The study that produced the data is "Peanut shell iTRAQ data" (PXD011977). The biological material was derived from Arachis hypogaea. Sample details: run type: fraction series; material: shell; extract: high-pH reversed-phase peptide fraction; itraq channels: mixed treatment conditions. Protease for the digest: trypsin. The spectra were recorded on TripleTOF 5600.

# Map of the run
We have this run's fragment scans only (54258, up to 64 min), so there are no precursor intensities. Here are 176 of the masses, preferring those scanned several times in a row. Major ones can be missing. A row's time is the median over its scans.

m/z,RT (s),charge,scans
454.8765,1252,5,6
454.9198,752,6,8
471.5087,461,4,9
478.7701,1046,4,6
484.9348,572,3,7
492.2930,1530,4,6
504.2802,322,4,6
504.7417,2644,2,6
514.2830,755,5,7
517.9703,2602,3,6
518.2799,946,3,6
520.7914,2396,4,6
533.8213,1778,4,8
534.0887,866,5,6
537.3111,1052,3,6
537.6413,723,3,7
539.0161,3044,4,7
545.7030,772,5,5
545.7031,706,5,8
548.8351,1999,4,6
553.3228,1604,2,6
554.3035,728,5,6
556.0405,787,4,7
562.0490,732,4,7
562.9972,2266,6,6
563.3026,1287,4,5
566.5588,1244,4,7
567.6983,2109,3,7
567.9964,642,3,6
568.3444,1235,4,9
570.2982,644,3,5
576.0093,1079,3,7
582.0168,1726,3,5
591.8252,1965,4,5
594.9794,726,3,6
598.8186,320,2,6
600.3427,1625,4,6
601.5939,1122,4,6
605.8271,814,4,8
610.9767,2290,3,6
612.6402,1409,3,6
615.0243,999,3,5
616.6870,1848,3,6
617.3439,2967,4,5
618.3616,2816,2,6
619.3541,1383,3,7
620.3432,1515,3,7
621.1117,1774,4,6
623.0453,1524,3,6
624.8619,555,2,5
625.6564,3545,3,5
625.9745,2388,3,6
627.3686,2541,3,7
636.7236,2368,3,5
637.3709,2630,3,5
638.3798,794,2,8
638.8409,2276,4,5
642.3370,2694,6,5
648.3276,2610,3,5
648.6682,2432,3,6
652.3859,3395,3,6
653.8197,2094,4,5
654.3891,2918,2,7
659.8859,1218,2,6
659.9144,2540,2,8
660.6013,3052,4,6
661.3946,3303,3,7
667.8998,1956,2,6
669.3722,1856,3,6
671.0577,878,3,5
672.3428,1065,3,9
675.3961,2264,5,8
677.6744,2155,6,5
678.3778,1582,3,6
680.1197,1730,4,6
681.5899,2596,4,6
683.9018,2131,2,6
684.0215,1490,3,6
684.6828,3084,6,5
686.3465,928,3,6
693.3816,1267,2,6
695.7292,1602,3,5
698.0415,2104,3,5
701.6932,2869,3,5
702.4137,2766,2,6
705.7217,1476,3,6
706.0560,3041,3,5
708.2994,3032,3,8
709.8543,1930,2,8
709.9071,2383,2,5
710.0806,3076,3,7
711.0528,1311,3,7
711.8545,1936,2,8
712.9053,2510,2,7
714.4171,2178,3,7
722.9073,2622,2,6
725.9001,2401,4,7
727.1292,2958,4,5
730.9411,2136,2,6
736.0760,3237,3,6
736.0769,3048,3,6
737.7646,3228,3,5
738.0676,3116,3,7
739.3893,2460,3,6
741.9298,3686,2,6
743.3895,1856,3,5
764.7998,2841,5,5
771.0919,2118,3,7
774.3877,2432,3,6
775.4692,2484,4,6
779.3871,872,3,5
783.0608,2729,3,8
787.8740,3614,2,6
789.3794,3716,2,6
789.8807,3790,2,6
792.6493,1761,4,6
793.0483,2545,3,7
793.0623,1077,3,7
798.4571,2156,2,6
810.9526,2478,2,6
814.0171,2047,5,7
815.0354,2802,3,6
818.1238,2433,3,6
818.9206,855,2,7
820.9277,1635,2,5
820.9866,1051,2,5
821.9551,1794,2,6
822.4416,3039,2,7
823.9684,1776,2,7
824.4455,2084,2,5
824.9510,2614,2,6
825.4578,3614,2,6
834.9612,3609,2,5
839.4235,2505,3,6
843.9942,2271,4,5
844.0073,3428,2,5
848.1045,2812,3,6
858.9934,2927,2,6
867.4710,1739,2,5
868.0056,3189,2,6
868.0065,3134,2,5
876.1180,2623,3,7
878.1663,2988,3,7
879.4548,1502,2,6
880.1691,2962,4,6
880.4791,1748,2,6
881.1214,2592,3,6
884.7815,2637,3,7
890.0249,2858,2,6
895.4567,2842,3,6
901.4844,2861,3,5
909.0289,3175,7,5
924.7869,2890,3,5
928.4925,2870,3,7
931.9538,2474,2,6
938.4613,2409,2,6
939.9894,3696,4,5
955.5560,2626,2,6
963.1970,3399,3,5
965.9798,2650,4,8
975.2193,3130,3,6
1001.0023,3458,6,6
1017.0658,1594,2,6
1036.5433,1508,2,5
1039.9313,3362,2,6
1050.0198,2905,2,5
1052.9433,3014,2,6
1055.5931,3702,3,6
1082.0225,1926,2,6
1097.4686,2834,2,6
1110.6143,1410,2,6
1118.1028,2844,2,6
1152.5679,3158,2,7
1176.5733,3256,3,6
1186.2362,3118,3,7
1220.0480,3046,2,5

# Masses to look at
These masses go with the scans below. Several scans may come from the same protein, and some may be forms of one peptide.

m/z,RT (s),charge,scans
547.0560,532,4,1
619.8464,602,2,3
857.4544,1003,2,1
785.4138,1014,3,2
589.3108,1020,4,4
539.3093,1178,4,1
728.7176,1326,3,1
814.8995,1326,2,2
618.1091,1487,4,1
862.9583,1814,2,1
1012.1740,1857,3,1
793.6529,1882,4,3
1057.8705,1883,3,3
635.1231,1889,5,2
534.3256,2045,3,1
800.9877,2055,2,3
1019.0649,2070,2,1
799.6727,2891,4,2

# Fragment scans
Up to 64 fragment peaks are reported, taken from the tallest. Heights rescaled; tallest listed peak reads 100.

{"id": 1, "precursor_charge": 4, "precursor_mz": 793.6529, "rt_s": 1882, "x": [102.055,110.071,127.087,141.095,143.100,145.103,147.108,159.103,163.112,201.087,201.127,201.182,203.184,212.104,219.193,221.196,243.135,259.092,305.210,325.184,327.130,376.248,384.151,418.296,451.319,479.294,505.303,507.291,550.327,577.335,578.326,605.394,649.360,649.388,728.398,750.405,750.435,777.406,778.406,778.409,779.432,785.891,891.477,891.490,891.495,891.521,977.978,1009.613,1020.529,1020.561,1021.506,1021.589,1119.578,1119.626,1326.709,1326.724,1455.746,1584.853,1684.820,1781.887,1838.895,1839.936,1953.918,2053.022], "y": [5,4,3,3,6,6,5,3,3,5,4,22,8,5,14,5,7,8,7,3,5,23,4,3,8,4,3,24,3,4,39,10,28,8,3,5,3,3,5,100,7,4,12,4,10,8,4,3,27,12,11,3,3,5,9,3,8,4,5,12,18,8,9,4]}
What each peak is:
578.33  b3
649.36  b4
1020.53  b7
507.29  b2
376.25  b1
1838.90  y14
1781.89  y13
605.39  y3
1326.71  y9
1953.92  y15
1455.75  y10
451.32  y1
305.21  tag ion
243.14  internal EI
750.41  a5
201.09  internal AE
212.10  internal PN
1684.82  y12
102.06  immonium E
327.13  internal PND
778.41  b5
479.29  a2
2053.02  y16
891.49  b6
785.89  y11++
384.15  internal DGPN
550.33  a3
505.30  y6++
1009.61  y6
Sequence: (+304.21)-AMAAEIEVVDGPNDEGEMFTRPGK(+304.21) 99%
From: Cytochrome c domain-containing protein (Ahy_A01g004046, A0A445EV57)

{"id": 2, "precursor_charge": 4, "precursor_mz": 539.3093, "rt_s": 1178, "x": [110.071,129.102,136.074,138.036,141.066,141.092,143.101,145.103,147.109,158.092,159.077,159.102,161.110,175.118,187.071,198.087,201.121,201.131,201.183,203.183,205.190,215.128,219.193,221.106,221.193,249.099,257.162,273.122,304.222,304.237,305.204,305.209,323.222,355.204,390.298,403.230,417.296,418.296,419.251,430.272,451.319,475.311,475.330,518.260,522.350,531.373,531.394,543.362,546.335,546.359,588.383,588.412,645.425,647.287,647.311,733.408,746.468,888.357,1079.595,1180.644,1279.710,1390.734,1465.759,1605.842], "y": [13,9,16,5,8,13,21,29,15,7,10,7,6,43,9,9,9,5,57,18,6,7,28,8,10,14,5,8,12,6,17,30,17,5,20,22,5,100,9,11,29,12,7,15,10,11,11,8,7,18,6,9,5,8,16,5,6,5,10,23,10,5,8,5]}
What each peak is:
418.30  b1
175.12  y1
1180.64  y7
403.23  y3
390.30  a1
647.31  y5
518.26  y4
531.37  b2
1279.71  y8
1079.60  y6
588.41  b3
1465.76  y10
273.12  y2-NH3
158.09  y1-NH3
746.47  b5
1390.73  y9-H2O
1605.84  y12-H2O
733.41  y10++
Sequence: (+304.21)-LLGTGEVTK(+304.21)EDIDR 99%
From: 2-oxoglutarate dehydrogenase, mitochondrial (Ahy_A04g017206, A0A445DAD3)

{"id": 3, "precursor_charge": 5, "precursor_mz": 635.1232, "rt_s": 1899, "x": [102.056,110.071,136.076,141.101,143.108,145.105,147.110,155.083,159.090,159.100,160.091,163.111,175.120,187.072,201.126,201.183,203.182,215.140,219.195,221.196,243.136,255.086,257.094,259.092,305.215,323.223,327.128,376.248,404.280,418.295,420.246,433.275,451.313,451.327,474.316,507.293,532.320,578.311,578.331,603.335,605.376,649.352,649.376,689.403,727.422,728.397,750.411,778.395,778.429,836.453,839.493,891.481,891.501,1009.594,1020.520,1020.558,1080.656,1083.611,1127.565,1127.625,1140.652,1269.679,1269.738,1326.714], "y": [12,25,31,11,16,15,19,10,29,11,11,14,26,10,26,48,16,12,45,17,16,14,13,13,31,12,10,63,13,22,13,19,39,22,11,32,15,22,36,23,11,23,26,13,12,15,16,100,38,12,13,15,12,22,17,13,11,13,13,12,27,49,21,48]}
The same neutral mass as scan 1, in a different charge state and at about the same time. Shared peaks include scan 1's b2, b3, b5, b6, b7, y1, y6 and y9.
What each peak is:
778.40  b5
376.25  b1
1269.68  y8
1326.71  y9
451.31  y1
578.33  b3
507.29  b2
1140.65  y7
649.38  b4
1009.59  y6
1020.52  b7
750.41  a5
891.50  b6
102.06  immonium E
327.13  internal PND
Sequence: (+304.21)-AMAAEIEVVDGPNDEGEMFTRPGK(+304.21) 99%
From: Cytochrome c domain-containing protein (Ahy_A01g004046, A0A445EV57)

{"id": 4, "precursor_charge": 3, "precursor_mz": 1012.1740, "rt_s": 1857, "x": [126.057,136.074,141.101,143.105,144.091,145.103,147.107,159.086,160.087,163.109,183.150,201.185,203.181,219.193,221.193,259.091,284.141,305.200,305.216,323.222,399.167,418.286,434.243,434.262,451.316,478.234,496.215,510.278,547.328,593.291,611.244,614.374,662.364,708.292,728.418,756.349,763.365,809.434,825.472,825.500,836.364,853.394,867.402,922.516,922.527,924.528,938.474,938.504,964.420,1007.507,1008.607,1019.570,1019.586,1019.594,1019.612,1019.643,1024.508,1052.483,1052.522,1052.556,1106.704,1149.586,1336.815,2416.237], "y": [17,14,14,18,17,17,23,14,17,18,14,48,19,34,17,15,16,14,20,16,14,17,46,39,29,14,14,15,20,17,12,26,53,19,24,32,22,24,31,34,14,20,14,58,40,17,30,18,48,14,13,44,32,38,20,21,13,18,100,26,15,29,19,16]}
What each peak is:
1052.52  b6
662.36  b3
922.53  y5
434.26  b1
1019.59  y6
825.47  y4
938.47  b5
1149.59  b7
451.32  y1
614.37  y2
809.43  b4
728.42  y3
708.29  internal PPPWDD
136.07  immonium Y
496.22  internal PPWD
399.17  internal PWD
611.24  internal PPWDD
Sequence: (+304.21)-EIDFENPPPWDDQQPPPNYK(+304.21) 99%
From: PB1 domain-containing protein (Ahy_B10g100800, A0A444WXQ5)

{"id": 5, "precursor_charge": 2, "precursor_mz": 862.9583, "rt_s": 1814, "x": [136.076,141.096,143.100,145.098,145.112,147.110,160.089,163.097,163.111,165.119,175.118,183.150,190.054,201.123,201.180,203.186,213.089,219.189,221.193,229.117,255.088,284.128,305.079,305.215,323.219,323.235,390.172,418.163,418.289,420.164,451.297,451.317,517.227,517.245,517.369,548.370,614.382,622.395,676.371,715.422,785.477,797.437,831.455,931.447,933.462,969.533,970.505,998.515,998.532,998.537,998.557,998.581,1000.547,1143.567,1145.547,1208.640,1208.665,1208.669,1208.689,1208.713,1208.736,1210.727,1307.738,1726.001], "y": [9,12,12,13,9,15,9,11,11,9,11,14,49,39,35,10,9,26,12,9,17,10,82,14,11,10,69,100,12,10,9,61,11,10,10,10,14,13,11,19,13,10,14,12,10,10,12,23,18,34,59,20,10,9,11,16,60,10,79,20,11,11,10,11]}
What each peak is:
418.16  b3
305.08  b2
1208.69  y8
390.17  a3
451.32  y1
190.05  b1
201.12  internal DI-CO
998.54  y6
715.42  y3
614.38  y2
831.46  b8-CH4SO
517.23  b4
1307.74  y9
136.08  immonium Y
229.12  internal DI
Sequence: (+42.01)-M(+15.99)DIVPIPADTYK(+304.21) 99%
From: Pyrroline-5-carboxylate reductase (Ahy_A06g026881, A0A445CM34)

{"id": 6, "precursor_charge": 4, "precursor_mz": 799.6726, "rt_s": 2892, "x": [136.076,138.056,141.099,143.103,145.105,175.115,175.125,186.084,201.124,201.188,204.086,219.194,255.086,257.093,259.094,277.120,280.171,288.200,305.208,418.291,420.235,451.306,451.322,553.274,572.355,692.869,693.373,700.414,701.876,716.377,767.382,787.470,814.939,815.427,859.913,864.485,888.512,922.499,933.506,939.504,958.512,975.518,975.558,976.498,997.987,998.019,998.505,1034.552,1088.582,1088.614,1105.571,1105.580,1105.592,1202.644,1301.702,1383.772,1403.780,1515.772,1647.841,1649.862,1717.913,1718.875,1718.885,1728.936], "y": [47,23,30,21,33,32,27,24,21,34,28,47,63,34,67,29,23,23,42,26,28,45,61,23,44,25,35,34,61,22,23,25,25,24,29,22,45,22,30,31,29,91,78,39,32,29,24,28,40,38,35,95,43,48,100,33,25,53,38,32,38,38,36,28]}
What each peak is:
1301.70  b9
1105.58  b7
975.52  y9
701.88  b10++
1515.77  b11-H2O
1202.64  b8
572.36  y5
1088.61  y10
1647.84  b12
1718.88  b13
693.37  b10-NH3++
700.41  y6
175.12  y1
997.99  b15++
958.51  y9-NH3
1034.55  b6
692.87  b10-H2O++
815.43  b12-H2O++
288.20  y2
Sequence: (+304.21)-REEESVAPVTMNAFELISTSQGLNLR 99%
From: non-specific serine/threonine protein kinase (Ahy_B03g061868, A0A444ZSJ6)

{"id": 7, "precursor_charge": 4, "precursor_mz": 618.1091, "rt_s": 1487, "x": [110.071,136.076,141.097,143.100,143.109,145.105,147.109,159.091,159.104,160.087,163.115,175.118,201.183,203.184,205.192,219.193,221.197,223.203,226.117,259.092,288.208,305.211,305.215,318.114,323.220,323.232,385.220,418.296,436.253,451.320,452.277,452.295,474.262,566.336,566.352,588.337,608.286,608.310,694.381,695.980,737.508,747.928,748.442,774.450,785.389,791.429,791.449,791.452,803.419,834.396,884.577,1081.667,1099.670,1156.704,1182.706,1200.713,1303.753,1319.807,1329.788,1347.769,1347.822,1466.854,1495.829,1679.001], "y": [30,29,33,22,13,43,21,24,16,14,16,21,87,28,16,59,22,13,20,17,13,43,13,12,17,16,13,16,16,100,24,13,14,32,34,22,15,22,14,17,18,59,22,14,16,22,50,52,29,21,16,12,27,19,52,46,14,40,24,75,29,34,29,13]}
What each peak is:
451.32  y1
1347.77  b6
747.93  b7++
1182.71  b5-H2O
791.45  y4
1200.71  b5
305.21  tag ion
566.34  y2
1099.67  b4
1329.79  b6-H2O
737.51  b1
884.58  b2
1081.67  b4-H2O
Sequence: (+304.21)-K(+304.21)FSQTFFLAPQDK(+304.21) 80% or (+304.21)-K(+304.21)FTQSFFLAPQDK(+304.21) 15%
The fragments do not clearly separate these candidates.
From: a variant or close relative of G3BP-like protein (Ahy_A03g010828, A0A445DNN3), if the peptide is right

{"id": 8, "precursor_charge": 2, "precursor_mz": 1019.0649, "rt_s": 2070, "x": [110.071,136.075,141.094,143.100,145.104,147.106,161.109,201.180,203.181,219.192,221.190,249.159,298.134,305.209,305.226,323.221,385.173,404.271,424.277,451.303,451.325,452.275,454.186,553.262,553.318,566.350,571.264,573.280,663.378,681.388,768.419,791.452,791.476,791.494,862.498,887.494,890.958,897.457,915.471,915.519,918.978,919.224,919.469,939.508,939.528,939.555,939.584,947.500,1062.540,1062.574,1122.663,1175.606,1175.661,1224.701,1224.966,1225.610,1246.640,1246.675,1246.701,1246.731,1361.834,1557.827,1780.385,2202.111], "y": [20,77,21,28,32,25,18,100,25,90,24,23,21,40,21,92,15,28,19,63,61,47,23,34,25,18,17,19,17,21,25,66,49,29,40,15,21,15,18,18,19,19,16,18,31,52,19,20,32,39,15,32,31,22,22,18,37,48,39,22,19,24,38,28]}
What each peak is:
791.45  y4
451.33  y1
1246.68  b8
452.28  b1
862.50  y5
1062.54  b6
1175.66  b7
768.42  b4
553.32  b2
681.39  b3
566.35  y2
915.47  b5
663.38  b3-H2O
887.49  a5
1122.66  y7
Sequence: (+304.21)-FTQSFFLAPQDK(+304.21) 99%
From: G3BP-like protein (Ahy_A03g010828, A0A445DNN3)

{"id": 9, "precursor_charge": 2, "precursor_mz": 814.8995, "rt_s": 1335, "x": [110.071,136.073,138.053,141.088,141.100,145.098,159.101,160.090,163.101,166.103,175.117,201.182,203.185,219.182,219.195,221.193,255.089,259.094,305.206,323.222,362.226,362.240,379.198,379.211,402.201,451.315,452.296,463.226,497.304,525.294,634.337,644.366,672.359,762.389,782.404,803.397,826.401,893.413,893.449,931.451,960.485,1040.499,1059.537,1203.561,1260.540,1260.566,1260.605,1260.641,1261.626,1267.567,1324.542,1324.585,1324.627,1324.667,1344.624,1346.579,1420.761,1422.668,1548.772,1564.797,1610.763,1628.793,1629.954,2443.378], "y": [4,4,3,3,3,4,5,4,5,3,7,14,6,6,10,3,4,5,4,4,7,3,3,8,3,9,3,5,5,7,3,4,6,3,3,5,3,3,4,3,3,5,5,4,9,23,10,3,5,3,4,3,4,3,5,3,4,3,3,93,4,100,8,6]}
What each peak is:
525.29  b2
175.12  y1
672.36  b3
497.30  a2
1059.54  b6
803.40  b4
1203.56  y9-CH4SO
136.07  immonium Y
644.37  a3
762.39  y6-CH4SO
362.24  b1
931.45  b5
826.40  y6
1267.57  y9
Sequence: (+304.21)-GYFMQQTM(+15.99)FR 90%
From: Lactoylglutathione lyase (Ahy_A03g016950, A0A445E4T5)

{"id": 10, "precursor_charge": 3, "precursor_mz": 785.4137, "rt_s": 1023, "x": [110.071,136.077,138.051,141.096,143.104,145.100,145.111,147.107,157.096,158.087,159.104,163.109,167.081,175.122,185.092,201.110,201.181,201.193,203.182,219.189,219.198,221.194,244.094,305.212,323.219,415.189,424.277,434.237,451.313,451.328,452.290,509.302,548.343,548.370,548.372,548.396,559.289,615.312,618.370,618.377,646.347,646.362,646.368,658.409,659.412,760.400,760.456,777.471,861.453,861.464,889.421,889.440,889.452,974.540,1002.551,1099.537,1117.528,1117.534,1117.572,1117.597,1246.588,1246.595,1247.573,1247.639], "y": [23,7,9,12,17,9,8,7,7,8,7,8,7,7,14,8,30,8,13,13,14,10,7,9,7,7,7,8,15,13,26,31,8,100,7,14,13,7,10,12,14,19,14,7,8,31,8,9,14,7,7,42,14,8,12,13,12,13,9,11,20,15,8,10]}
What each peak is:
548.37  y2
760.40  b4
509.30  b2
110.07  immonium H
646.36  b3
451.31  y1
1246.60  b8
861.45  a5
889.45  b5
559.29  b7++
1099.54  b7-H2O
618.37  a3
305.21  tag ion
777.47  y4
1117.57  b7
760.46  y4-NH3
659.41  y3-NH3
Sequence: (+304.21)-FGHNEIDEPSFTQPK(+304.21) 99%
From: 2-oxoglutarate dehydrogenase, mitochondrial (Ahy_A04g017206, A0A445DAD3)

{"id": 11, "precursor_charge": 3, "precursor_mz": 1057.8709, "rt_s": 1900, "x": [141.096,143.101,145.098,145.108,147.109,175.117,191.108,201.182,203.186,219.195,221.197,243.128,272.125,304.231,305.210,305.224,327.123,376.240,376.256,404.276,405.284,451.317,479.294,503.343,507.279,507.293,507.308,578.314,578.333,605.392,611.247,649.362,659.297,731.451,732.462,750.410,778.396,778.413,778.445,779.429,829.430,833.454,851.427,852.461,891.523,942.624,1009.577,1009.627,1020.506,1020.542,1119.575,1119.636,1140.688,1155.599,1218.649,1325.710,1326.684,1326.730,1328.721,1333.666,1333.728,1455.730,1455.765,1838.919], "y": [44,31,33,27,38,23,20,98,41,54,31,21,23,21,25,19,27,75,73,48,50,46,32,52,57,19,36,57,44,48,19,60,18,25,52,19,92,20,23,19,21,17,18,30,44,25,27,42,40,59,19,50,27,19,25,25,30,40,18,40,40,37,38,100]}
Same neutral mass as scan 1, in a different charge state and at about the same time. Shared peaks include that scan's b5, b7, y1, y3, y6, y9, y10 and y14.
What each peak is:
1838.92  y14
376.26  b1
649.36  b4
1020.54  b7
605.39  y3
451.32  y1
578.33  b3
1009.63  y6
1333.73  b10
1326.73  y9
1455.77  y10
479.29  a2
1218.65  b9
272.13  internal AAE
778.41  b5
507.29  b2
Sequence: (+304.21)-AMAAEIEVVDGPNDEGEMFTRPGK(+304.21) 99%
From: Cytochrome c domain-containing protein (Ahy_A01g004046, A0A445EV57)

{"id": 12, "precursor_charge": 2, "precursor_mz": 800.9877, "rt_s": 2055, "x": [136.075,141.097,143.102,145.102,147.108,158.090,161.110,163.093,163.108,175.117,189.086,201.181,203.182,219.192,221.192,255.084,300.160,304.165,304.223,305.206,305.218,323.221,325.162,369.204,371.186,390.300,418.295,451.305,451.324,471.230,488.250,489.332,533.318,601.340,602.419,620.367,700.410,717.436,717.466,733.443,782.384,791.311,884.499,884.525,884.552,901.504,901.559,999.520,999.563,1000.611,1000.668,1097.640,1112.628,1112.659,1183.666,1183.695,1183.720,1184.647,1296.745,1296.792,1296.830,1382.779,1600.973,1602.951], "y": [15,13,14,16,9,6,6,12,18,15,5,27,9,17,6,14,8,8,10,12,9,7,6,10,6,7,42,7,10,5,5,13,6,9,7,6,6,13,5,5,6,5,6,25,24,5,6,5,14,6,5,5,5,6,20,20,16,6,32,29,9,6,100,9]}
What each peak is:
418.30  b1
884.53  y8
1183.67  y11
175.12  y1
999.56  y9
717.44  b4
489.33  b2
601.34  y5
390.30  a1
602.42  b3
1000.61  b7
700.41  y6
901.56  b6
158.09  y1-NH3
488.25  y4
1112.63  y10
471.23  y4-NH3
Sequence: (+304.21)-LALDALVIQQGR 99%
From: ISWI chromatin-remodeling complex ATPase (Ahy_A07g030967, A0A445C2G8)

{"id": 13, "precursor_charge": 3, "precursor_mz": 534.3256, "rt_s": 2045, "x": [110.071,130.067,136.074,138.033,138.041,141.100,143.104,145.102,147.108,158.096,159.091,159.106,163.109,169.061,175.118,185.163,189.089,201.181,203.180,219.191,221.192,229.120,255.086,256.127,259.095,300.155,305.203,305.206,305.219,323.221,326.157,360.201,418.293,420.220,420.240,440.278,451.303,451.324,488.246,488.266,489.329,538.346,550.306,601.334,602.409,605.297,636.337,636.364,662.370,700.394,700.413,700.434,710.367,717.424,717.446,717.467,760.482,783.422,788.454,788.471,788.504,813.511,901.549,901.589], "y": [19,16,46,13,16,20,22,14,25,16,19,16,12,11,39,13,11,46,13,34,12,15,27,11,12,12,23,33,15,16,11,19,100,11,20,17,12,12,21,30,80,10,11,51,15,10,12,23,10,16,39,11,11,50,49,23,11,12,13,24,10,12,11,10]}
Same neutral mass as scan 12, at another charge and at about the same time. Shared peaks include scan 12's b1, b2, b3, b4, b6, y1, y5 and y6.
What each peak is:
418.29  b1
489.33  b2
601.33  y5
717.45  b4
700.41  y6
175.12  y1
488.27  y4
788.47  b5
360.20  y3
602.41  b3
300.16  internal ALD
760.48  a5
901.55  b6
Sequence: (+304.21)-LALDALVIQQGR 99%
From: ISWI chromatin-remodeling complex ATPase (Ahy_A07g030967, A0A445C2G8)

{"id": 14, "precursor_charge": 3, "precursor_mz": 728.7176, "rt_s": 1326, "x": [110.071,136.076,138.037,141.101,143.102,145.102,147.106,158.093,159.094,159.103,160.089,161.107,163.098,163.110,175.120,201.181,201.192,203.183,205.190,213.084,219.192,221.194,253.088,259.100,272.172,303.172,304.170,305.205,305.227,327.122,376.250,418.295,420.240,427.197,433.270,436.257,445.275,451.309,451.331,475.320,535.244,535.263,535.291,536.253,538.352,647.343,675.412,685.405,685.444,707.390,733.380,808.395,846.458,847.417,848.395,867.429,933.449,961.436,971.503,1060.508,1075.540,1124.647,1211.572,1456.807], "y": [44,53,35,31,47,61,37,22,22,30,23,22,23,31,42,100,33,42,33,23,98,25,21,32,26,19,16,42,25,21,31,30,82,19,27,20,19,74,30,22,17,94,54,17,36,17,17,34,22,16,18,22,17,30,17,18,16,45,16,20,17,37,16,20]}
What each peak is:
535.26  b2
420.24  b1
451.31  y1
961.44  b6
1124.65  y7
538.35  y2
847.42  b5
1060.51  b7
427.20  internal PTNN
733.38  b4
Sequence: (+304.21)-DDPTNNVPDNIFSK(+304.21) 99%
From: phenylalanine--tRNA ligase (Ahy_A04g018428, A0A444ZLT3)

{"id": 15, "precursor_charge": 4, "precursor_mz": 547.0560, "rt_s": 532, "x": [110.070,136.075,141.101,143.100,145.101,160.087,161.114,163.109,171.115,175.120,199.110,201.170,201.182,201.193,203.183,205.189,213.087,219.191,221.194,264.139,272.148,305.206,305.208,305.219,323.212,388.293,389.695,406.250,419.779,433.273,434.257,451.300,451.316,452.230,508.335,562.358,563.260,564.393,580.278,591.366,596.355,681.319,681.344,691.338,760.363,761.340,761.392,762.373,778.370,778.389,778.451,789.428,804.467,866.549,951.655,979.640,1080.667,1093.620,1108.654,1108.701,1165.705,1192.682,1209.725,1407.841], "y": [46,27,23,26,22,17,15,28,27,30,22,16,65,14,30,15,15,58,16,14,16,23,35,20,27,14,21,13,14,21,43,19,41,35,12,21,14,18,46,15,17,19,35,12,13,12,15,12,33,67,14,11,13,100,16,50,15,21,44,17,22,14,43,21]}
What each peak is:
866.55  b2
778.39  y6
979.64  b3
580.28  y4
1209.73  b5
434.26  b1
452.23  y3
681.34  y5
175.12  y1
136.08  immonium Y
389.70  y6++
1407.84  b7
1108.70  b4
596.36  b5-H2O++
951.66  a3
563.26  y4-NH3
1192.68  b5-NH3
760.36  y6-H2O
Sequence: (+304.21)-EK(+304.21)IETPTPTQYNR 99%
From: 2-oxoglutarate dehydrogenase, mitochondrial (Ahy_A04g017206, A0A445DAD3)

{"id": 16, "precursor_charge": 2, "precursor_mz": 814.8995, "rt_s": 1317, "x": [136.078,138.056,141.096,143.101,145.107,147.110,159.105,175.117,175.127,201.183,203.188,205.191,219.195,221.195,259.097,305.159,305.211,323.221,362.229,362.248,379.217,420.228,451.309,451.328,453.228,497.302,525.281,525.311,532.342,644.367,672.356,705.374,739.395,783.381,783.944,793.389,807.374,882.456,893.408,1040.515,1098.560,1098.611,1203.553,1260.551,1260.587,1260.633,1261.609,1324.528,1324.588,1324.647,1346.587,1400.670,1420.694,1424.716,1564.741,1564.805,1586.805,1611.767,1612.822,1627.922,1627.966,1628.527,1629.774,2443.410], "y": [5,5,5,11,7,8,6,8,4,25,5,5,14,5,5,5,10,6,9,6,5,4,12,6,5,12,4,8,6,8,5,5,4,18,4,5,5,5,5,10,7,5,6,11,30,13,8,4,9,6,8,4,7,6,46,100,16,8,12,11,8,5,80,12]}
What each peak is:
497.30  a2
305.21  tag ion
362.23  b1
175.12  y1
644.37  a3
1203.55  y9-CH4SO
672.36  b3
453.23  y3
136.08  immonium Y
305.16  y2-NH3
Sequence: (+304.21)-GYFM(+15.99)QQTMFR 90%
From: Lactoylglutathione lyase (Ahy_A03g016950, A0A445E4T5)

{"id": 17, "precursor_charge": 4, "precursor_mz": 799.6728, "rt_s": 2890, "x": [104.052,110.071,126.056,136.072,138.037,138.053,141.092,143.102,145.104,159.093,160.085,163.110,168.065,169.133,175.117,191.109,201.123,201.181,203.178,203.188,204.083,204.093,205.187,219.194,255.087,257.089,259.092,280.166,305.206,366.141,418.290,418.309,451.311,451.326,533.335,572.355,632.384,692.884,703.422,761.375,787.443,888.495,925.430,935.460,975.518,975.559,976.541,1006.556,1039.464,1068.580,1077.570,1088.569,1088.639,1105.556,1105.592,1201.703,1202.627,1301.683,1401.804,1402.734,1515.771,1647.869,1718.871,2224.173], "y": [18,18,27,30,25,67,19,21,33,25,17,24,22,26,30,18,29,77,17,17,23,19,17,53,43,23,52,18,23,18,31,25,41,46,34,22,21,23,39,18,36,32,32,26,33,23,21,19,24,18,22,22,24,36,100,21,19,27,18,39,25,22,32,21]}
Same precursor as scan 6 and at about the same time. Recurring here: that scan's b7, b8, b9, b13, y1, y5 and y9.
What each peak is:
1105.59  b7
1402.73  b10
787.44  y7
975.52  y9
1718.87  b13
888.50  y8
175.12  y1
1301.68  b9
935.46  b5
1515.77  b11-H2O
692.88  b10-H2O++
572.36  y5
1088.57  b7-NH3
1201.70  y11
1202.63  b8
104.05  immonium M
Sequence: (+304.21)-REEESVAPVTMNAFELISTSQGLNLR 90%
From: non-specific serine/threonine protein kinase (Ahy_B03g061868, A0A444ZSJ6)

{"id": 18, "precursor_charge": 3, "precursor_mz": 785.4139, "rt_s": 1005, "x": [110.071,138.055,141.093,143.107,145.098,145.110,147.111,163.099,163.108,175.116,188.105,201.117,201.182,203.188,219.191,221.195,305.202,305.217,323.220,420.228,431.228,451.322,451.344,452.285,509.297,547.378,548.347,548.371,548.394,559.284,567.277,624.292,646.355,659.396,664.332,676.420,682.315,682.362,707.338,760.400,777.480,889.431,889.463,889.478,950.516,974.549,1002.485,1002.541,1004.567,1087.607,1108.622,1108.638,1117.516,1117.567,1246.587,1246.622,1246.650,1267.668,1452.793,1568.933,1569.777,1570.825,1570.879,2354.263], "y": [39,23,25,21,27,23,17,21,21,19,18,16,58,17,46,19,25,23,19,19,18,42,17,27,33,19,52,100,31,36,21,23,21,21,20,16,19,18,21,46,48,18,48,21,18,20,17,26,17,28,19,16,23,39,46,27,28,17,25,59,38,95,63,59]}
Same precursor as scan 10 and at about the same time. Shared peaks include scan 10's b4, b5, b7, b7++, b8, y1, y2 and y4.
What each peak is:
548.37  y2
777.48  y4
889.46  b5
760.40  b4
1246.59  b8
451.32  y1
110.07  immonium H
1117.57  b7
559.28  b7++
509.30  b2
452.29  b1
1002.54  b6
707.34  b10-NH3++
646.36  b3
659.40  y3-NH3
676.42  y3
1108.64  y7
Sequence: (+304.21)-FGHNEIDEPSFTQPK(+304.21) 99%
From: 2-oxoglutarate dehydrogenase, mitochondrial (Ahy_A04g017206, A0A445DAD3)

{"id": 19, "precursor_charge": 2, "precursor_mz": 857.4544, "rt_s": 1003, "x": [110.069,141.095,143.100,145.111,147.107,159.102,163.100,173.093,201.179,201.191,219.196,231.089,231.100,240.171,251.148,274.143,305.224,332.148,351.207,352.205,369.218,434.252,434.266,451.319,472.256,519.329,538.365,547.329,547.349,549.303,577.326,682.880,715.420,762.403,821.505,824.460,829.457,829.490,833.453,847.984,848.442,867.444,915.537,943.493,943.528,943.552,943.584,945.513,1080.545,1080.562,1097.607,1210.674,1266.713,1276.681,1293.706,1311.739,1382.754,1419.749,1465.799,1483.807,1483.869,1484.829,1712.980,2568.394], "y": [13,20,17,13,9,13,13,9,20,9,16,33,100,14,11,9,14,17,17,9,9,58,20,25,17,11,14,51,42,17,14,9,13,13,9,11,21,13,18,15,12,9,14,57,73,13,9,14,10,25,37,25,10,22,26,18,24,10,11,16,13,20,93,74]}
What each peak is:
231.10  y2
943.53  b6
434.25  b1
547.35  b2
1097.61  b8
1293.71  b10-H2O
1210.67  b9
1080.56  b8-NH3
1382.75  b11
829.46  b5
1311.74  b10
332.15  y3
1483.81  b12
715.42  b4
848.44  prec-H2O++
1465.80  b12-H2O
369.22  internal PGLT
274.14  internal TAT
Sequence: (+304.21)-ELPANNPGLTATPD 99%
From: Lactoylglutathione lyase (Ahy_A03g016950, A0A445E4T5)

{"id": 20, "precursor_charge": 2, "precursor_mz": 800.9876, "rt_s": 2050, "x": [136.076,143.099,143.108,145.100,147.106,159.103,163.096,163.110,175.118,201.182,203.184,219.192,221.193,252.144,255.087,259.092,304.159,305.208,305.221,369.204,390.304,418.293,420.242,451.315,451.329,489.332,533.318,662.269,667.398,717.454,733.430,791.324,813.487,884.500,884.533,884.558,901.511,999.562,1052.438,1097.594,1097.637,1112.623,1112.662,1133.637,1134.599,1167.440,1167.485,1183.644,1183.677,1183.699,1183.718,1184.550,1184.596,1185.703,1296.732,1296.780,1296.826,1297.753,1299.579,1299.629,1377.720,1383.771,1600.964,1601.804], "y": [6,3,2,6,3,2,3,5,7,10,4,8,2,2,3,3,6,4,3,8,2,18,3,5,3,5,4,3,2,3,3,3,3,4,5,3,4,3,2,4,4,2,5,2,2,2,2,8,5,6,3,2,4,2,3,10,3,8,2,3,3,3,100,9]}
Same precursor as scan 12 and at about the same time. The peaks in common include that scan's b1, b2, y1, y8, y9, y10 and y11.
What each peak is:
1600.96  prec
418.29  b1
175.12  y1
884.53  y8
1183.68  y11
489.33  b2
717.45  b4
999.56  y9
813.49  y7
1112.62  y10
390.30  a1
Sequence: (+304.21)-LALDALVIQQGR 90%
From: ISWI chromatin-remodeling complex ATPase (Ahy_A07g030967, A0A445C2G8)

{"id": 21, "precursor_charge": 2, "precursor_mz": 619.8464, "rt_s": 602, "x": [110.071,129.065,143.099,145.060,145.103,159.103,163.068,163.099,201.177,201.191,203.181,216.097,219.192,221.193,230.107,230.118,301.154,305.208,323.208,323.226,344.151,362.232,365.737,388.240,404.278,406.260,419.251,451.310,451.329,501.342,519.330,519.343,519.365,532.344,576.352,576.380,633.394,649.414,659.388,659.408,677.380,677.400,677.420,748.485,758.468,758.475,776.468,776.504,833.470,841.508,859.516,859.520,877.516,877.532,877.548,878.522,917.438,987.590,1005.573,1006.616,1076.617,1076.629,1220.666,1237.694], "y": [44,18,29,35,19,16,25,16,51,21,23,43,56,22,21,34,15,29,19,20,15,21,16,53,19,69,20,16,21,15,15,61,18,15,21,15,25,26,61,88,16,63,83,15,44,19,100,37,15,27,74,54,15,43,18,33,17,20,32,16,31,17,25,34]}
What each peak is:
776.47  b5
659.41  b4-H2O
677.42  b4
406.26  b1
519.34  b2
859.52  b6-H2O
758.47  b5-H2O
216.10  y3-H2O
877.53  b6
145.06  y2-H2O
1005.57  b7
649.41  a4
163.07  y2
987.59  b7-H2O
1076.63  b8
344.15  y4-H2O
501.34  b2-H2O
748.49  a5
Sequence: (+304.21)-TIGTVTQAGS 99%
From: Lactoylglutathione lyase (Ahy_A03g016950, A0A445E4T5)

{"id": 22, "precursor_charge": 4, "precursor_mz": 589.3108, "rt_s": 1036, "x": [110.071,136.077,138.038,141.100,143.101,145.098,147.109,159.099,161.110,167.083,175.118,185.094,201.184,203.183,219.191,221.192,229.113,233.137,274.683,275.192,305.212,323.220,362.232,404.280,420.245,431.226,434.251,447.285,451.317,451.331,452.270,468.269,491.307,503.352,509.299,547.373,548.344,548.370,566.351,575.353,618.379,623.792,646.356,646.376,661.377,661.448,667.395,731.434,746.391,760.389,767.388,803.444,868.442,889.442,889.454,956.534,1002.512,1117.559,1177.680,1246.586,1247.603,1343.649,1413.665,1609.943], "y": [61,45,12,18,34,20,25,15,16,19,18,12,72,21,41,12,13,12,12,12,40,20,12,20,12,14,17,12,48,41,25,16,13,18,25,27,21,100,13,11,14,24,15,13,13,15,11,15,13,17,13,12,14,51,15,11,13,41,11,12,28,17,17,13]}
Same neutral mass as scan 10, in a different charge state and at about the same time. Recurring here: scan 10's b2, b3, b4, b5, b7, b8, y1 and y2.
What each peak is:
548.37  y2
110.07  immonium H
889.44  b5
451.32  y1
1117.56  b7
305.21  tag ion
452.27  b1
509.30  b2
623.79  b8++
1413.67  b10-NH3
760.39  b4
1343.65  b9
646.36  b3
1002.51  b6
1246.59  b8
274.68  y2++
Sequence: (+304.21)-FGHNEIDEPSFTQPK(+304.21) 99%
From: 2-oxoglutarate dehydrogenase, mitochondrial (Ahy_A04g017206, A0A445DAD3)

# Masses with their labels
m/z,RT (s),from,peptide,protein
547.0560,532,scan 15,(+304.21)-EK(+304.21)IETPTPTQYNR,"2-oxoglutarate dehydrogenase, mitochondrial (A0A445DAD3)"
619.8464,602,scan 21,(+304.21)-TIGTVTQAGS,Lactoylglutathione lyase (A0A445E4T5)
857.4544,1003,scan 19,(+304.21)-ELPANNPGLTATPD,Lactoylglutathione lyase (A0A445E4T5)
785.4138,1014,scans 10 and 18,(+304.21)-FGHNEIDEPSFTQPK(+304.21),"2-oxoglutarate dehydrogenase, mitochondrial (A0A445DAD3)"
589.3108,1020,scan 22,(+304.21)-FGHNEIDEPSFTQPK(+304.21),"2-oxoglutarate dehydrogenase, mitochondrial (A0A445DAD3)"
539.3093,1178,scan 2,(+304.21)-LLGTGEVTK(+304.21)EDIDR,"2-oxoglutarate dehydrogenase, mitochondrial (A0A445DAD3)"
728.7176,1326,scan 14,(+304.21)-DDPTNNVPDNIFSK(+304.21),phenylalanine--tRNA ligase (A0A444ZLT3)
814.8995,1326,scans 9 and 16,(+304.21)-GYFMQQTM(+15.99)FR,Lactoylglutathione lyase (A0A445E4T5)
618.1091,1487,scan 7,(+304.21)-K(+304.21)FSQTFFLAPQDK(+304.21) (uncertain),"a variant or close relative of G3BP-like protein (A0A445DNN3), if the peptide is right"
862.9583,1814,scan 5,(+42.01)-M(+15.99)DIVPIPADTYK(+304.21),Pyrroline-5-carboxylate reductase (A0A445CM34)
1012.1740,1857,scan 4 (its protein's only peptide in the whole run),(+304.21)-EIDFENPPPWDDQQPPPNYK(+304.21),PB1 domain-containing protein (A0A444WXQ5) (rests on one peptide)
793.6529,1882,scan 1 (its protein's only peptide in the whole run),(+304.21)-AMAAEIEVVDGPNDEGEMFTRPGK(+304.21),Cytochrome c domain-containing protein (A0A445EV57) (rests on one peptide)
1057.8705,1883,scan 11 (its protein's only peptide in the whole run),(+304.21)-AMAAEIEVVDGPNDEGEMFTRPGK(+304.21),Cytochrome c domain-containing protein (A0A445EV57) (rests on one peptide)
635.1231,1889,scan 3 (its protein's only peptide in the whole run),(+304.21)-AMAAEIEVVDGPNDEGEMFTRPGK(+304.21),Cytochrome c domain-containing protein (A0A445EV57) (rests on one peptide)
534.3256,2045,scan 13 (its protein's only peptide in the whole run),(+304.21)-LALDALVIQQGR,ISWI chromatin-remodeling complex ATPase (A0A445C2G8) (rests on one peptide)
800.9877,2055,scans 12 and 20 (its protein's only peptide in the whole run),(+304.21)-LALDALVIQQGR,ISWI chromatin-remodeling complex ATPase (A0A445C2G8) (rests on one peptide)
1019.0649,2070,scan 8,(+304.21)-FTQSFFLAPQDK(+304.21),G3BP-like protein (A0A445DNN3)
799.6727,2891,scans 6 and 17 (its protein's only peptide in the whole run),(+304.21)-REEESVAPVTMNAFELISTSQGLNLR,non-specific serine/threonine protein kinase (A0A444ZSJ6) (rests on one peptide)

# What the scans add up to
- Scans 2, 10, 15, 18 and 22: 3 peptides of 2-oxoglutarate dehydrogenase, mitochondrial (Ahy_A04g017206, A0A445DAD3). These scans cover residues 230-242, 509-523 and 542-555 of its 1051 residues.
- Scans 9, 16, 19 and 21: 3 peptides of Lactoylglutathione lyase (Ahy_A03g016950, A0A445E4T5). These scans cover residues 59-72, 77-86 and 233-242 of its 242 residues.